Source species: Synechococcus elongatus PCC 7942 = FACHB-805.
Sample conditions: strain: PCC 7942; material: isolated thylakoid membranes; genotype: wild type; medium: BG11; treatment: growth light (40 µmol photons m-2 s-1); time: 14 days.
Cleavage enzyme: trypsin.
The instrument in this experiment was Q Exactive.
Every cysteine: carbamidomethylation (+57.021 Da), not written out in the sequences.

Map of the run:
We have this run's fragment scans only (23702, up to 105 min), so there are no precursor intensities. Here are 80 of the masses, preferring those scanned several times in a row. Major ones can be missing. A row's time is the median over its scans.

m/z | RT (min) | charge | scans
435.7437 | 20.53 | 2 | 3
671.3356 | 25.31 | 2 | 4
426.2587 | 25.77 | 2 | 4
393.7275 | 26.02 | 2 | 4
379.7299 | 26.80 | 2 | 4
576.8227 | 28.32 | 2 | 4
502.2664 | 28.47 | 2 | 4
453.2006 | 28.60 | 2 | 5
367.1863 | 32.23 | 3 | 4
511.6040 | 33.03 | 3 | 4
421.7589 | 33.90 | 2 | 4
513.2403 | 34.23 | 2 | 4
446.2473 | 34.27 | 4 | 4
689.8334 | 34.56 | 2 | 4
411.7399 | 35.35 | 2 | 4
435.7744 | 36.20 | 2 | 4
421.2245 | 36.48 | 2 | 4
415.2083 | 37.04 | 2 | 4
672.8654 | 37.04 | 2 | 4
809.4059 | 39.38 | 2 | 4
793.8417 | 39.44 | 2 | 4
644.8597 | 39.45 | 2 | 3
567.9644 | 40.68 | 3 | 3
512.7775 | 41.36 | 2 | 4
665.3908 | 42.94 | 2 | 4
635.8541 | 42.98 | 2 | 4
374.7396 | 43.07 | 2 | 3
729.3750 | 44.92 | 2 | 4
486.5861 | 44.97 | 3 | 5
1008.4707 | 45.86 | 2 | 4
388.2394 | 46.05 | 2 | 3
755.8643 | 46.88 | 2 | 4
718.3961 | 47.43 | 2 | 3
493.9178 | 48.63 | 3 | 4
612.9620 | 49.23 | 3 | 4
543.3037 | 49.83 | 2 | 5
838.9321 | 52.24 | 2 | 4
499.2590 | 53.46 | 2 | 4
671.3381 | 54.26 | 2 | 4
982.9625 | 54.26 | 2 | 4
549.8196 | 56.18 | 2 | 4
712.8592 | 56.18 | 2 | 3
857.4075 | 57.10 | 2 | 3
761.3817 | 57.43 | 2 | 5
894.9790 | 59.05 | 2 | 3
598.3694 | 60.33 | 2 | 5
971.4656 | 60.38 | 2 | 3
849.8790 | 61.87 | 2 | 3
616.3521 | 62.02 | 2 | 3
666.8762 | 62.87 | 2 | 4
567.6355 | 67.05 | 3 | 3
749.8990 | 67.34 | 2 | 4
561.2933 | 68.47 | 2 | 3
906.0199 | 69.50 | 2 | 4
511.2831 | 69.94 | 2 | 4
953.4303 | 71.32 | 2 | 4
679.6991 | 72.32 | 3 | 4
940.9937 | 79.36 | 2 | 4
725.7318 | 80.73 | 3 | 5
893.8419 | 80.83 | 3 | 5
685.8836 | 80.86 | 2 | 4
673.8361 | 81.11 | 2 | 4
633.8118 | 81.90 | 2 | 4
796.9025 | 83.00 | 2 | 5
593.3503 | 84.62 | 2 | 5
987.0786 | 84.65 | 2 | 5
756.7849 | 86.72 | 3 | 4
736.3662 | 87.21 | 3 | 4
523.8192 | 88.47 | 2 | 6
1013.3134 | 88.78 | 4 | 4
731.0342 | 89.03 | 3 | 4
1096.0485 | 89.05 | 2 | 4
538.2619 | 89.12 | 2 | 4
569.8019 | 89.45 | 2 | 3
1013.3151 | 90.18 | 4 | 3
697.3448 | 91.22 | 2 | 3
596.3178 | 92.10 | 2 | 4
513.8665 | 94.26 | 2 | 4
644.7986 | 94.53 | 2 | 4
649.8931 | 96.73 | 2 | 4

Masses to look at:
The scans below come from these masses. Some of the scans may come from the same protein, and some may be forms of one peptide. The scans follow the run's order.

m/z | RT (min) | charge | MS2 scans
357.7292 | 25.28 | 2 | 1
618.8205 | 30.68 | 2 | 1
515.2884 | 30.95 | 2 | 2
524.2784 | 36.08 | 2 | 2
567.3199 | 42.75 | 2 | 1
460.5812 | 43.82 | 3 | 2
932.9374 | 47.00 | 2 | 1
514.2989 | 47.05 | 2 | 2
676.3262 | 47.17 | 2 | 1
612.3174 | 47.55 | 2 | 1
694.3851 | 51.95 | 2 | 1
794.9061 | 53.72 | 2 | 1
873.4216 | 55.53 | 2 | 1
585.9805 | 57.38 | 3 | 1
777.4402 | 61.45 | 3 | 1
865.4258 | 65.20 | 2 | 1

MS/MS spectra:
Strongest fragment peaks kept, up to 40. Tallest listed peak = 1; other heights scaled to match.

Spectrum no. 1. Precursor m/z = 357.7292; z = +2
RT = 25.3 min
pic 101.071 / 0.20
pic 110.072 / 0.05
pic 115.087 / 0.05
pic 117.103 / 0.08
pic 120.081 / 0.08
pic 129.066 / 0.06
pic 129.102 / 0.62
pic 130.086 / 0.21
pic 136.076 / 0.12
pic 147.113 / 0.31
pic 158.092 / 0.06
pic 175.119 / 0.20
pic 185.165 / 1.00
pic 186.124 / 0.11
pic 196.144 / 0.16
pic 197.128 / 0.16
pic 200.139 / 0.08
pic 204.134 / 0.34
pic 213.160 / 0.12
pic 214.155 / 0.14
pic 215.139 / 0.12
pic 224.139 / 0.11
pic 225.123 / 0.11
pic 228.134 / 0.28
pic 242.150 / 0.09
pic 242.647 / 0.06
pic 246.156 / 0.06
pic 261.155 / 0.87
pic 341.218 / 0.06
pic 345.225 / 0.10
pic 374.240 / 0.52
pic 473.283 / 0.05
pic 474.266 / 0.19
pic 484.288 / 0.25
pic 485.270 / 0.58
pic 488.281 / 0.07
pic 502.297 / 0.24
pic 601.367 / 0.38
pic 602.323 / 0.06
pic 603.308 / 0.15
Potential peptides:
- GIGLINK | 50%
Protein: Riboflavin biosynthesis protein RibBA (ribBA, Q31NA7), if the peptide is right
Peak assignments: {"261.155": "y(2)", "129.102": "y(1)-18", "374.240": "y(3)", "147.113": "y(1)", "228.134": "b(3)", "130.086": "y(1)-17", "200.139": "a(3)", "341.218": "b(4)"}

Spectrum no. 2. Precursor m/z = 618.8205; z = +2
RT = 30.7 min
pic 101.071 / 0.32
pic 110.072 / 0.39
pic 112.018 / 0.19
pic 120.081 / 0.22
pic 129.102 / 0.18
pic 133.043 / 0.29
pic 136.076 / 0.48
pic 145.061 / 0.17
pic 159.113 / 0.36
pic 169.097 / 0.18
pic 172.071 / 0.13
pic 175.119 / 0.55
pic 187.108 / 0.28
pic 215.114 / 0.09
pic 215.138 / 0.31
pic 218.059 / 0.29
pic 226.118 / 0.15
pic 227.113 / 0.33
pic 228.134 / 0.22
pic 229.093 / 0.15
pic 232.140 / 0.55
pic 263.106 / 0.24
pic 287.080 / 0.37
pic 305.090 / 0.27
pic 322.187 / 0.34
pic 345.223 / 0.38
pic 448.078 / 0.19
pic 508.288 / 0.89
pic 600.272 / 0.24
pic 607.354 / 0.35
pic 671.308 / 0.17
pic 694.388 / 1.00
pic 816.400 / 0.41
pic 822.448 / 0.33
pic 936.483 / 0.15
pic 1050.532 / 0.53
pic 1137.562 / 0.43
Potential peptides:
- VSGGNQSVYLGR | 99%
Protein: Chaperone protein ClpB 1 (clpB1, P53533)
Peak assignments: {"694.388": "y(6)", "508.288": "y(4)", "175.119": "y(1)", "232.140": "y(2)", "1050.532": "y(10)", "136.076": "immonium Y", "1137.562": "y(11)", "345.223": "y(3)", "159.113": "a(2)", "607.354": "y(5)", "822.448": "y(7)", "101.071": "immonium Q", "187.108": "b(2)", "169.097": "b(2)-18", "145.061": "int(SG)", "226.118": "b(3)-18", "936.483": "y(8)", "229.093": "int(GGN)", "172.071": "int(GN)", "215.114": "y(2)-17"}

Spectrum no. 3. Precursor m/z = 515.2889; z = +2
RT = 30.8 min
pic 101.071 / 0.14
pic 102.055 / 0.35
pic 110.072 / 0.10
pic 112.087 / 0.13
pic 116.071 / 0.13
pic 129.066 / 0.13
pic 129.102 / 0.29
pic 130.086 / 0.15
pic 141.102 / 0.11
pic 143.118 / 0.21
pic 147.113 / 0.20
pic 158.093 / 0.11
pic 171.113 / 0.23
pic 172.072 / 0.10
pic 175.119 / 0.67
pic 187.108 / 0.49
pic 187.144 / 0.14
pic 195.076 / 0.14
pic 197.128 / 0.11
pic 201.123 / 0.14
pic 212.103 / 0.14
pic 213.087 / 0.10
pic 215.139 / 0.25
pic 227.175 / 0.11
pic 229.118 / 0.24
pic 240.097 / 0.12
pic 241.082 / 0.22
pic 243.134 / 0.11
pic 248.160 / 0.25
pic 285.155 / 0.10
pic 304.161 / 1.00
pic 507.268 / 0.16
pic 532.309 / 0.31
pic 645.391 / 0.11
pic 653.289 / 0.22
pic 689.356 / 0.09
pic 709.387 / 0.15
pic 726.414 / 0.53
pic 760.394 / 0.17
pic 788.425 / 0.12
Potential peptides:
- RLEIVDER | 90%
Protein: Uncharacterized protein (SEA0010, Q935Y6)
Peak assignments: {"304.161": "y(2)", "175.119": "y(1)", "726.414": "b(6)", "102.055": "immonium E", "760.394": "y(6)", "709.387": "b(6)-17", "112.087": "immonium R-17", "158.093": "y(1)-17"}

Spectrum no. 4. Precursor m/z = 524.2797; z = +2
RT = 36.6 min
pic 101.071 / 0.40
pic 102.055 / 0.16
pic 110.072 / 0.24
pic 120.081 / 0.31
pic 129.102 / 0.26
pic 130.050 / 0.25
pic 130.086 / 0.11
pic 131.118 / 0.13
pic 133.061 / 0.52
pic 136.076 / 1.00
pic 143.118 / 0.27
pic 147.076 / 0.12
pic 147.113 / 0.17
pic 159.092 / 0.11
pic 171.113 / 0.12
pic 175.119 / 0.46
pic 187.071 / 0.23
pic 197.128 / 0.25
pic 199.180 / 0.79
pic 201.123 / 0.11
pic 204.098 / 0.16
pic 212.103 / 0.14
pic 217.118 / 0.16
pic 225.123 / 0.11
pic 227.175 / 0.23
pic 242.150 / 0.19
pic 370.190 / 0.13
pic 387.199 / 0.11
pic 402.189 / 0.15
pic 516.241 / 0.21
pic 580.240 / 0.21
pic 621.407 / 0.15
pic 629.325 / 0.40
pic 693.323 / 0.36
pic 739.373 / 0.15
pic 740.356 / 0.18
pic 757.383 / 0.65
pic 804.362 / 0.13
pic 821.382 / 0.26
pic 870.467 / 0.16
Potential peptides:
- ILQLEM(ox)ER | 99%
Protein: Chaperone protein ClpB 1 (clpB1, P53533)
Peak assignments: {"199.180": "a(2)", "757.383": "y(6)-64", "175.119": "y(1)", "101.071": "immonium Q", "629.325": "y(5)-64", "693.323": "y(5)", "821.382": "y(6)", "227.175": "b(2)", "516.241": "y(4)-64", "580.240": "y(4)", "870.467": "y(7)-64", "102.055": "immonium E", "402.189": "y(6)-18^2+", "804.362": "y(6)-17", "387.199": "y(3)-64"}

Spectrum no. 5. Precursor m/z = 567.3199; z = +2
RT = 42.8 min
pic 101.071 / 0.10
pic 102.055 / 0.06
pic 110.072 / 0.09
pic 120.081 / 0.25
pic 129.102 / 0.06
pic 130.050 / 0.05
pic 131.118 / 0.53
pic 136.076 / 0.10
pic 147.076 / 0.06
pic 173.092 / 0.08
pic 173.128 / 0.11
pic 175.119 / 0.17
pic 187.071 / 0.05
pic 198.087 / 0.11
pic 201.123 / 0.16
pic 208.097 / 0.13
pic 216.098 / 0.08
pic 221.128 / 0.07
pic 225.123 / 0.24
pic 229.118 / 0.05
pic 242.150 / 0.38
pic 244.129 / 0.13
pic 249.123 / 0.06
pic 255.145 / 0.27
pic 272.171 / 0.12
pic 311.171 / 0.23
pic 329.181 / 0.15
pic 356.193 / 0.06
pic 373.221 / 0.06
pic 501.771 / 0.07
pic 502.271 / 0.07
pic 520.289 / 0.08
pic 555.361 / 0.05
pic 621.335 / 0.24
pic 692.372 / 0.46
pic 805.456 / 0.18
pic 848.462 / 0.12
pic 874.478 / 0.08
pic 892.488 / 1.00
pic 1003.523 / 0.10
Potential peptides:
- IQSIATFTPR | 99%
Protein: Transaldolase (tal, Q5N127)
Peak assignments: {"892.488": "y(8)", "692.372": "y(6)", "242.150": "b(2)", "255.145": "y(2)-17", "120.081": "immonium F", "621.335": "y(5)", "225.123": "b(2)-17", "311.171": "y(5)^2+", "805.456": "y(7)", "175.119": "y(1)", "201.123": "int(SI)", "329.181": "b(3)", "272.171": "y(2)", "173.128": "int(SI-28)", "198.087": "int(QS-18)", "101.071": "immonium Q", "1003.523": "y(9)-17", "874.478": "y(8)-18", "520.289": "y(4)", "216.098": "int(QS)", "173.092": "int(AT)", "502.271": "y(9)-18^2+ iso1", "221.128": "int(TF-28)", "501.771": "y(9)-18^2+", "373.221": "y(3)", "356.193": "y(3)-17", "249.123": "int(TF)"}

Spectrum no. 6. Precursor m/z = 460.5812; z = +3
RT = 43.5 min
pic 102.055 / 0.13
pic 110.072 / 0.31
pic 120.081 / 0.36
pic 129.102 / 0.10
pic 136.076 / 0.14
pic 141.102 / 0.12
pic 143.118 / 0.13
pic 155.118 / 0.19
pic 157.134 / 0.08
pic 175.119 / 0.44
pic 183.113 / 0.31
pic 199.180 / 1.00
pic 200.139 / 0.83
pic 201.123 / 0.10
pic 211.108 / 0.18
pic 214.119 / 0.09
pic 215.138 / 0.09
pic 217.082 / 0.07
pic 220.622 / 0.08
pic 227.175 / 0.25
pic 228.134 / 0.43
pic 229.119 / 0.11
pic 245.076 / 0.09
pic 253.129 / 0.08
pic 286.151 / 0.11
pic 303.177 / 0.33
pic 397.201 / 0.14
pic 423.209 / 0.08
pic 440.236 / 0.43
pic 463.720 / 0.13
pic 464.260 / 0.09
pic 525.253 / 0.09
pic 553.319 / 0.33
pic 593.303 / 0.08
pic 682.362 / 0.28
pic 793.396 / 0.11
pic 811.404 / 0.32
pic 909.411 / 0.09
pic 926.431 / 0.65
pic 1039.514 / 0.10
Potential peptides:
- LLNLDEELHQR | 99%
Protein: Chaperone protein ClpB 1 (clpB1, P53533)
Peak assignments: {"199.180": "a(2)", "200.139": "int(LN-28)", "926.431": "y(7)", "175.119": "y(1)", "440.236": "y(3)", "228.134": "int(LN)", "303.177": "y(2)", "553.319": "y(4)", "811.404": "y(6)", "110.072": "immonium H", "682.362": "y(5)", "227.175": "b(2)", "397.201": "y(6)-18^2+", "102.055": "immonium E", "463.720": "y(7)^2+", "793.396": "y(6)-18", "286.151": "y(2)-17", "229.119": "int(LD)", "1039.514": "y(8)", "201.123": "int(LD-28)", "245.076": "int(DE)", "909.411": "y(7)-17", "220.622": "y(3)^2+", "423.209": "y(3)-17", "217.082": "int(DE-28)"}

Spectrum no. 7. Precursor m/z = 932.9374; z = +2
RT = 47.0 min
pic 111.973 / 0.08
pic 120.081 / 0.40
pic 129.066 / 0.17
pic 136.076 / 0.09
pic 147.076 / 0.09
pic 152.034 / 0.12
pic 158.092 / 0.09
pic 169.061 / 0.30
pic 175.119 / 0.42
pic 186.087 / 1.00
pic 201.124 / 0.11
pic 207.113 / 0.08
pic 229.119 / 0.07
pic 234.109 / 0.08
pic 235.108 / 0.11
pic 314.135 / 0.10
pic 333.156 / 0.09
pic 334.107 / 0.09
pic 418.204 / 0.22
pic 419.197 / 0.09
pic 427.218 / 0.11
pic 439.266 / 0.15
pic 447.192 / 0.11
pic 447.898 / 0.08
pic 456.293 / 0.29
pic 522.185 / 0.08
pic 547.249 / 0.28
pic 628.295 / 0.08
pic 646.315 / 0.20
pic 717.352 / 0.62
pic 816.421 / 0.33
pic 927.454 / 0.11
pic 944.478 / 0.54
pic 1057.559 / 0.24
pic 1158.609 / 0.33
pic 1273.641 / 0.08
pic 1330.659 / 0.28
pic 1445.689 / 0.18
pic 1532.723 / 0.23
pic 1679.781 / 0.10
Potential peptides:
- GQFSDGDTIQVAVENER | 99%
Protein: Chaperone protein ClpB 1 (clpB1, P53533)
Peak assignments: {"186.087": "b(2)", "717.352": "y(6)", "944.478": "y(8)", "175.119": "y(1)", "120.081": "immonium F", "1158.609": "y(10)", "816.421": "y(7)", "169.061": "b(2)-17", "1330.659": "y(12)", "547.249": "y(4)", "1057.559": "y(9)", "1532.723": "y(14)", "418.204": "y(3)", "646.315": "y(5)", "1445.689": "y(13)", "927.454": "y(8)-17", "235.108": "int(FS)", "201.124": "int(VE-28)", "1679.781": "y(15)", "333.156": "b(3)", "158.092": "a(2)", "1273.641": "y(11)", "207.113": "int(FS-28)", "229.119": "int(VE)"}

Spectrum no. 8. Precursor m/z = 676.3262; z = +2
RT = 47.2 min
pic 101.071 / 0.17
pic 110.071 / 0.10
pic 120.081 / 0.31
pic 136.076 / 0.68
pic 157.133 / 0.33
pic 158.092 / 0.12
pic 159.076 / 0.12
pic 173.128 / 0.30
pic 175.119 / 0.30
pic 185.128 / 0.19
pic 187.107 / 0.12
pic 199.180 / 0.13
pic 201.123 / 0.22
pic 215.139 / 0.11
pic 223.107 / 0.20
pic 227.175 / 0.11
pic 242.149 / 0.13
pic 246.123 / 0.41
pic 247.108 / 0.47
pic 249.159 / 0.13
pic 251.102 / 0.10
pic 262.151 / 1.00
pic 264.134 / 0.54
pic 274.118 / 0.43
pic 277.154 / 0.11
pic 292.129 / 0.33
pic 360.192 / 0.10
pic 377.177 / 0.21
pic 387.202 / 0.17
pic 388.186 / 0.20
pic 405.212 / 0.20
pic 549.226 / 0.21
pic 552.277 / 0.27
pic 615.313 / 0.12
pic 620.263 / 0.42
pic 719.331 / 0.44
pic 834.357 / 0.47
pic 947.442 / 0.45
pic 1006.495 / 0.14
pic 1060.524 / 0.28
Potential peptides:
- QYILDVAGDDSR | 99%
Protein: Chaperone protein ClpB 1 (clpB1, P53533)
Peak assignments: {"262.151": "y(2)", "136.076": "immonium Y", "264.134": "a(2)", "834.357": "y(8)", "947.442": "y(9)", "719.331": "y(7)", "274.118": "b(2)-18", "620.263": "y(6)", "292.129": "b(2)", "175.119": "y(1)", "1060.524": "y(10)", "549.226": "y(5)", "377.177": "y(3)", "405.212": "b(3)", "388.186": "b(3)-17", "101.071": "a(1)", "387.202": "b(3)-18", "249.159": "int(YI-28)", "199.180": "int(IL-28)", "615.313": "b(5)-18", "158.092": "y(1)-17", "227.175": "int(IL)", "277.154": "int(YI)"}

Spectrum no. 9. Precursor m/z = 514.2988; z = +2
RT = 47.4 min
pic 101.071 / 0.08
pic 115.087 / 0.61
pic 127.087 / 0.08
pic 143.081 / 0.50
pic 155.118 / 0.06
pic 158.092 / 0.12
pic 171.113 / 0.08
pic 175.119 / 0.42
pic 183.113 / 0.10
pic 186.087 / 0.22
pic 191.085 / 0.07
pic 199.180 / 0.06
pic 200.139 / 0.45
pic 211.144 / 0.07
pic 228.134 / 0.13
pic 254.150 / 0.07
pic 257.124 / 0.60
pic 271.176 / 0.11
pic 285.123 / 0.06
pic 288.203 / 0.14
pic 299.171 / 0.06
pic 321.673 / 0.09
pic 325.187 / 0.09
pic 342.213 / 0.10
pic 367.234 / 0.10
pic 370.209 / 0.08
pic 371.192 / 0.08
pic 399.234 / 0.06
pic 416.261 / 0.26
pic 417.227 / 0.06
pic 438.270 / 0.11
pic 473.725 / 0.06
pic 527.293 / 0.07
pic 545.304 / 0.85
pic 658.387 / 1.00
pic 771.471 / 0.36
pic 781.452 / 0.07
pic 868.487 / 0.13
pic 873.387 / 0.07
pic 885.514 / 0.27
Potential peptides:
- AANLLEQLR | 99%
Protein: Transaldolase (tal, Q5N127)
Peak assignments: {"658.387": "y(5)", "545.304": "y(4)", "115.087": "a(2)", "257.124": "b(3)", "143.081": "b(2)", "200.139": "int(NL-28)", "175.119": "y(1)", "771.471": "y(6)", "885.514": "y(7)", "416.261": "y(3)", "186.087": "int(AN)", "288.203": "y(2)", "868.487": "y(7)-17", "228.134": "int(NL)", "158.092": "y(1)-17", "271.176": "y(2)-17", "342.213": "a(4)", "101.071": "immonium Q", "370.209": "b(4)", "371.192": "int(LEQ)", "527.293": "y(4)-18", "299.171": "int(ANL)", "399.234": "y(3)-17"}

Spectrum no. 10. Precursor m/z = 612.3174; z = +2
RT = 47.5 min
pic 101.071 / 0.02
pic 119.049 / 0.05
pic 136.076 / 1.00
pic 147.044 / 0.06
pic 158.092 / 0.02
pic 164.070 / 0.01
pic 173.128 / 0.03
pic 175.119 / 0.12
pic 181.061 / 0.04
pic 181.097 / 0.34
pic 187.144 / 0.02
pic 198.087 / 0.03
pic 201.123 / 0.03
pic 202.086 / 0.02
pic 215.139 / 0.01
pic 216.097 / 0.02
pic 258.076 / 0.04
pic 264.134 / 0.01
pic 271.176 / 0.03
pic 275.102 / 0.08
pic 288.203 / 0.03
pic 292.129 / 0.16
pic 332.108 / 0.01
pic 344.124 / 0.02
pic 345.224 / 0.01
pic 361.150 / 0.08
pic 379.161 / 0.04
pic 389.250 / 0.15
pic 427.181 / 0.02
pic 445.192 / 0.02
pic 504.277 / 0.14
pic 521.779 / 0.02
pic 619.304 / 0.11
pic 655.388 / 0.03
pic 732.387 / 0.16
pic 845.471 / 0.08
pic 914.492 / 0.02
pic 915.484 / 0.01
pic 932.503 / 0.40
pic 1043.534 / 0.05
Potential peptides:
- YQSIIDDTLR | 99%
Protein: Transaldolase (tal, Q5N127)
Peak assignments: {"136.076": "immonium Y", "932.503": "y(8)", "292.129": "b(2)", "732.387": "y(6)", "389.250": "y(3)", "504.277": "y(4)", "175.119": "y(1)", "619.304": "y(5)", "845.471": "y(7)", "275.102": "b(2)-17", "361.150": "b(3)-18", "1043.534": "y(9)-17", "379.161": "b(3)", "173.128": "int(SI-28)", "201.123": "int(SI)", "198.087": "int(QS-18)", "288.203": "y(2)", "271.176": "y(2)-17", "914.492": "y(8)-18", "158.092": "y(1)-17", "445.192": "int(IDDT)", "521.779": "y(9)-18^2+", "187.144": "int(TL-28)", "216.097": "int(QS)", "101.071": "immonium Q", "915.484": "y(8)-17", "332.108": "int(DDT)", "264.134": "a(2)", "215.139": "int(TL)"}

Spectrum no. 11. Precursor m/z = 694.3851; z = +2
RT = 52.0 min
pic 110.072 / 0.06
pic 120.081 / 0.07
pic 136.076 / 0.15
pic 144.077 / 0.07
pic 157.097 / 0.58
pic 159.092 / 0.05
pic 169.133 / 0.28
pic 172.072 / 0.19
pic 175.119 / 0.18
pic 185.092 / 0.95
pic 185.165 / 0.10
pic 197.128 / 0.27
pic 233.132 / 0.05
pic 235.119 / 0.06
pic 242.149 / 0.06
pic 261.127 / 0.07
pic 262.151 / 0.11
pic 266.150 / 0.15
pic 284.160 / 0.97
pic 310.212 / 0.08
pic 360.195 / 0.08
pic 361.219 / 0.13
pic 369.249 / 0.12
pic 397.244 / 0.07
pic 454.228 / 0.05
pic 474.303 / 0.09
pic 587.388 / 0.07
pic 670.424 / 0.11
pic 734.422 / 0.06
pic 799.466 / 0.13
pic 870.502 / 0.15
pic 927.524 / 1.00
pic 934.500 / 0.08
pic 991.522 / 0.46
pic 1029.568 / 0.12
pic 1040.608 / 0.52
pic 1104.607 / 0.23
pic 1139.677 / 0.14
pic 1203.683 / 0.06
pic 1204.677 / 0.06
Potential peptides:
- SPVIGAEM(ox)LIVSR | 99%
Protein: Uncharacterized protein (SEA0010, Q935Y6)
Peak assignments: {"927.524": "y(9)-64", "284.160": "b(3)", "185.092": "b(2)", "157.097": "a(2)", "1040.608": "y(10)-64", "991.522": "y(9)", "169.133": "int(PV-28)", "197.128": "int(PV)", "1104.607": "y(10)", "175.119": "y(1)", "870.502": "y(8)-64", "266.150": "b(3)-18", "1139.677": "y(11)-64", "799.466": "y(7)-64", "361.219": "y(3)", "369.249": "a(4)", "670.424": "y(6)-64", "262.151": "y(2)", "474.303": "y(4)", "934.500": "y(8)", "310.212": "int(PVI)", "397.244": "b(4)", "587.388": "y(5)", "261.127": "int(M(ox)L)", "1204.677": "y(11) iso1", "1203.683": "y(11)", "242.149": "int(IGA)", "734.422": "y(6)", "233.132": "int(M(ox)L-28)"}

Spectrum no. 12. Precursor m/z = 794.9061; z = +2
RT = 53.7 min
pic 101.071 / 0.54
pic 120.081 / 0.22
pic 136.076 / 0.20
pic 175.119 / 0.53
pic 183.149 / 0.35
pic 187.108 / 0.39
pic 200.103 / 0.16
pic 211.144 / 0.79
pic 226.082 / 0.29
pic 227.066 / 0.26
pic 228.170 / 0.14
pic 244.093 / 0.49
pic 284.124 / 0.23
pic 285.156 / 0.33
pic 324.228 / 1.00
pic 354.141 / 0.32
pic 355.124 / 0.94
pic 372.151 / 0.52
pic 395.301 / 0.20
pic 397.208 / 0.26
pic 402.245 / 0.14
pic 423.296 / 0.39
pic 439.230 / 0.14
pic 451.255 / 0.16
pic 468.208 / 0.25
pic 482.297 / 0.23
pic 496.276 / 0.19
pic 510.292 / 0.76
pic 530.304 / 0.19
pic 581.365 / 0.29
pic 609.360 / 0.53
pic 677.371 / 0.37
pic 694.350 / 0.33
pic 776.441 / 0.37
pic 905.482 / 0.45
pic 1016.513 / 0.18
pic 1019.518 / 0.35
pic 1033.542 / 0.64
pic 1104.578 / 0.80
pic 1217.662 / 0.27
Potential peptides:
- QDQLAQEVFQQVR | 99%
Protein: Uncharacterized protein (SEA0010, Q935Y6)
Peak assignments: {"355.124": "b(3)-17", "1104.578": "y(9)", "1033.542": "y(8)", "101.071": "a(1)", "175.119": "y(1)", "372.151": "b(3)", "244.093": "b(2)", "905.482": "y(7)", "677.371": "y(5)", "776.441": "y(6)", "354.141": "b(3)-18", "226.082": "b(2)-18", "1217.662": "y(10)", "227.066": "b(2)-17", "468.208": "b(4)-17", "120.081": "immonium F", "530.304": "y(4)", "1016.513": "y(8)-17", "200.103": "int(AQ)", "402.245": "y(3)"}

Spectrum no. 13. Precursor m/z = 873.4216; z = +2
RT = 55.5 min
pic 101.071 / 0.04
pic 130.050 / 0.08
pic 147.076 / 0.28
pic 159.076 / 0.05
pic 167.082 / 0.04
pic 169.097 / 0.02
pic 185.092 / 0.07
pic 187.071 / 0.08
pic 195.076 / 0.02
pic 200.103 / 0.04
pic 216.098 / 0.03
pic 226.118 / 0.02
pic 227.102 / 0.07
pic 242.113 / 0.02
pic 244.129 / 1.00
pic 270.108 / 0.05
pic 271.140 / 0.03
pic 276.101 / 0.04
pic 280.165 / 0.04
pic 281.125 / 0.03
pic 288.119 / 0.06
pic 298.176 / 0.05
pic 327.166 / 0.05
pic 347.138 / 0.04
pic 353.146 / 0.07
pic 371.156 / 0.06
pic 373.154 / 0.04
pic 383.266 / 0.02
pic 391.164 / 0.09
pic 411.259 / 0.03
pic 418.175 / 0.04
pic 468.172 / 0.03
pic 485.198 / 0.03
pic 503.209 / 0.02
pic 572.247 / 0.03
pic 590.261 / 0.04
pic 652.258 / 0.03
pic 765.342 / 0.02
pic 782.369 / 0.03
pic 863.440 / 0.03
Potential peptides:
- DATTNPSLITAAAQM(ox)PQ | 90%
Protein: Transaldolase (tal, Q5N127)
Peak assignments: {"244.129": "y(2)", "147.076": "y(1)", "391.164": "y(3)", "187.071": "b(2)", "130.050": "y(1)-17", "185.092": "int(PS)", "227.102": "y(2)-17", "371.156": "b(4)-18", "288.119": "b(3)", "159.076": "a(2)", "327.166": "y(3)-64", "270.108": "b(3)-18", "298.176": "int(PSL)", "101.071": "immonium Q", "347.138": "int(AQM(ox))", "276.101": "int(QM(ox))", "280.165": "int(PSL-18)", "373.154": "y(3)-18", "590.261": "y(5)", "418.175": "int(AAQM(ox))", "167.082": "int(PS-18)", "200.103": "int(AQ)", "271.140": "int(AAQ)", "411.259": "int(PSLI)", "485.198": "b(5)-18", "216.098": "int(TN)", "782.369": "b(8)-18", "503.209": "b(5)", "226.118": "y(2)-18"}

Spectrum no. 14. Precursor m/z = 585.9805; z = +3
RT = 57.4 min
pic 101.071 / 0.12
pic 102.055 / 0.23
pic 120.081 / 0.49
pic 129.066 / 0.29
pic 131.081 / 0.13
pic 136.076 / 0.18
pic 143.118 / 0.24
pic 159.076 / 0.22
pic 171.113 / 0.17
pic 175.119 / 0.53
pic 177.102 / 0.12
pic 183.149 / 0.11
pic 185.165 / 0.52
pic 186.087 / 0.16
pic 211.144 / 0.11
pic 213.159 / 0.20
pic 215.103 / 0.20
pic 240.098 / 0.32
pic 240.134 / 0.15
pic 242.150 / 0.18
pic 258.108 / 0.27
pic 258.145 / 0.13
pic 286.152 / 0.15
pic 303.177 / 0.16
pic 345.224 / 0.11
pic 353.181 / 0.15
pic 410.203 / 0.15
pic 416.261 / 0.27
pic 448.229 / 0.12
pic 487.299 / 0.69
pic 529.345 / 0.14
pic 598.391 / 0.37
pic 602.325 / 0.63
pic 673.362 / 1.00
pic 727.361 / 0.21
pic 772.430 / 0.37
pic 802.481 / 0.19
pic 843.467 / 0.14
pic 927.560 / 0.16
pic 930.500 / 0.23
Potential peptides:
- VIGQEEAVSAVADAIQR | 99%
Protein: Chaperone protein ClpB 1 (clpB1, P53533)
Peak assignments: {"673.362": "y(6)", "487.299": "y(4)", "602.325": "y(5)", "175.119": "y(1)", "185.165": "a(2)", "772.430": "y(7)", "240.098": "int(QE-18)", "258.108": "int(QE)", "416.261": "y(3)", "143.118": "int(IG-28)", "930.500": "y(9)", "102.055": "immonium E", "159.076": "int(SA)", "727.361": "b(7)", "213.159": "b(2)", "242.150": "int(IQ)", "171.113": "int(IG)", "303.177": "y(2)", "186.087": "int(GQ)", "240.134": "int(AVS-18)", "286.152": "y(2)-17", "843.467": "y(8)", "258.145": "int(AVS)", "131.081": "int(SA-28)", "101.071": "immonium Q"}

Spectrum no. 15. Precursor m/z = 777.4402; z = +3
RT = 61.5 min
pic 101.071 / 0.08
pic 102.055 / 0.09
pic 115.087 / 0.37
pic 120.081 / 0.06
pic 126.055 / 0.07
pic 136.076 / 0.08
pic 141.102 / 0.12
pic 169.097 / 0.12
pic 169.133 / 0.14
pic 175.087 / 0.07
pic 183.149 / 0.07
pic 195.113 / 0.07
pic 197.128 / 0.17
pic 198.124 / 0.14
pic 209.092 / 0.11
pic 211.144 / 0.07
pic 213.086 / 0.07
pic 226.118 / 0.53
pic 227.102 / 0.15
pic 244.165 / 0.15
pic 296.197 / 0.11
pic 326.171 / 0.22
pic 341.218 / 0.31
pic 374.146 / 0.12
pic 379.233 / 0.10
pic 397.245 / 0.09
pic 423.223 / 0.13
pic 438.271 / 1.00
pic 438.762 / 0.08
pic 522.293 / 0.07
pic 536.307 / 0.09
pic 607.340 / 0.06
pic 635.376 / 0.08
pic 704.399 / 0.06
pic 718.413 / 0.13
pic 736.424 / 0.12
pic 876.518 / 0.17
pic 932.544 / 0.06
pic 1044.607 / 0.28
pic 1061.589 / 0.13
Potential peptides:
- LPEPVVTPVEPQPAPDLLPPPK | 99%
Protein: Uncharacterized protein (SEA0010, Q935Y6)
Peak assignments: {"438.271": "y(4)", "226.118": "int(PQ)", "341.218": "y(3)", "1044.607": "y(10)", "326.171": "int(EPV)", "197.128": "int(PV)", "876.518": "y(8)", "244.165": "y(2)", "227.102": "int(PE)", "198.124": "int(PQ-28)", "169.133": "int(PV-28)", "718.413": "b(7)-18", "423.223": "int(PEPV)", "1061.589": "b(10)", "141.102": "int(PA-28)", "736.424": "b(7)", "169.097": "int(PA)", "296.197": "int(PVV)", "209.092": "int(PE-18)", "397.245": "int(PVVT)", "102.055": "immonium E", "536.307": "b(5)", "635.376": "b(6)", "101.071": "immonium Q", "438.762": "y(8)^2+", "183.149": "a(2)", "195.113": "int(PP)", "522.293": "int(PEPVV)", "211.144": "b(2)", "213.086": "int(PD)", "932.544": "b(9)"}

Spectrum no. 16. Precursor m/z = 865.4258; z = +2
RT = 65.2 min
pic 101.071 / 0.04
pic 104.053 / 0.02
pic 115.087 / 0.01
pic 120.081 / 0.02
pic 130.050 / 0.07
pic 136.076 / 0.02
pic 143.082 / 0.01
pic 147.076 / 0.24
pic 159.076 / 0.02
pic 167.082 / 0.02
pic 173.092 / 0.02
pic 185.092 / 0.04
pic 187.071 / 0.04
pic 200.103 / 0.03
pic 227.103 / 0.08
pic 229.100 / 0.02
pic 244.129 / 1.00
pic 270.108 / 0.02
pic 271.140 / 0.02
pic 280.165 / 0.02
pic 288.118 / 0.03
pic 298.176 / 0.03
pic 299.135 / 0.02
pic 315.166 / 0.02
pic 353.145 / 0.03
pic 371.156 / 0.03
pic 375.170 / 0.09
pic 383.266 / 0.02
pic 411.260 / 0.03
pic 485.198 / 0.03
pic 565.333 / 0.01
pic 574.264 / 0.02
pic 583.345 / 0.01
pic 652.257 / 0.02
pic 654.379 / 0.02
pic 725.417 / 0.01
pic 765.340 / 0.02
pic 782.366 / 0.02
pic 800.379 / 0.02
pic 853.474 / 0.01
Against scan 13, this peptide measures about 15.99 Da lighter. Recurring here: scan 13's b(2), b(3), y(1) and y(2). Shifted by that mass: scan 13's y(3) to 375.170, y(5) to 574.264.
Potential peptides:
- DATTNPSLITAAAQMPQ | 90%
Protein: Transaldolase (tal, Q5N127)
Peak assignments: {"244.129": "y(2)", "147.076": "y(1)", "375.170": "y(3)", "227.103": "y(2)-17", "130.050": "y(1)-17", "185.092": "int(PS)", "101.071": "immonium Q", "187.071": "b(2)", "298.176": "int(PSL)", "200.103": "int(AQ)", "485.198": "b(5)-18", "371.156": "b(4)-18", "288.118": "b(3)", "411.260": "int(PSLI)", "271.140": "int(AAQ)", "280.165": "int(PSL-18)", "159.076": "a(2)", "167.082": "int(PS-18)", "800.379": "b(8)", "173.092": "int(AT)", "104.053": "immonium M", "315.166": "int(TAAA)", "299.135": "int(NPS)", "574.264": "y(5)", "270.108": "b(3)-18", "782.366": "b(8)-18", "229.100": "int(MP)", "115.087": "int(AA-28)", "583.345": "int(PSLITA)", "143.082": "int(AA)"}

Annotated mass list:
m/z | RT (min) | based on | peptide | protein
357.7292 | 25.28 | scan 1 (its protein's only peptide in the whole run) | GIGLINK (only a guess) | ribBA, if the peptide is right (rests on one peptide)
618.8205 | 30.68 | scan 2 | VSGGNQSVYLGR | clpB1
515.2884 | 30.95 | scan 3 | RLEIVDER | Uncharacterized protein (Q935Y6)
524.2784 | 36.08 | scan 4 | ILQLEM(ox)ER | clpB1
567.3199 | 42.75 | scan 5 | IQSIATFTPR | tal
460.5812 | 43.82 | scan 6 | LLNLDEELHQR | clpB1
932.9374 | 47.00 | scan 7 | GQFSDGDTIQVAVENER | clpB1
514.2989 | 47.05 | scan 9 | AANLLEQLR | tal
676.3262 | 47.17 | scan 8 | QYILDVAGDDSR | clpB1
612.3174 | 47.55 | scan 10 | YQSIIDDTLR | tal
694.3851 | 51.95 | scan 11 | SPVIGAEM(ox)LIVSR | Uncharacterized protein (Q935Y6)
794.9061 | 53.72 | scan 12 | QDQLAQEVFQQVR | Uncharacterized protein (Q935Y6)
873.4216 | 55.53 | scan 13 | DATTNPSLITAAAQM(ox)PQ | tal
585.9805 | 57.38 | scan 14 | VIGQEEAVSAVADAIQR | clpB1
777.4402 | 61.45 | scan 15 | LPEPVVTPVEPQPAPDLLPPPK | Uncharacterized protein (Q935Y6)
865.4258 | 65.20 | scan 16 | DATTNPSLITAAAQMPQ | tal

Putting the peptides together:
- Scans 2, 4, 6, 7, 8 and 14: 6 peptides of Chaperone protein ClpB 1 (clpB1, P53533). These scans cover residues 76-87, 421-428, 565-592, 729-740 and 843-859 of its 874 residues.
- Scans 3, 11, 12 and 15: 4 peptides of Uncharacterized protein (SEA0010, Q935Y6). These scans cover residues 100-121, 200-212, 218-225 and 232-244 of its 246 residues.
- Scans 5, 9, 10, 13 and 16: 4 peptides of Transaldolase (tal, Q5N127). These scans cover residues 2-10 and 22-58 of its 397 residues.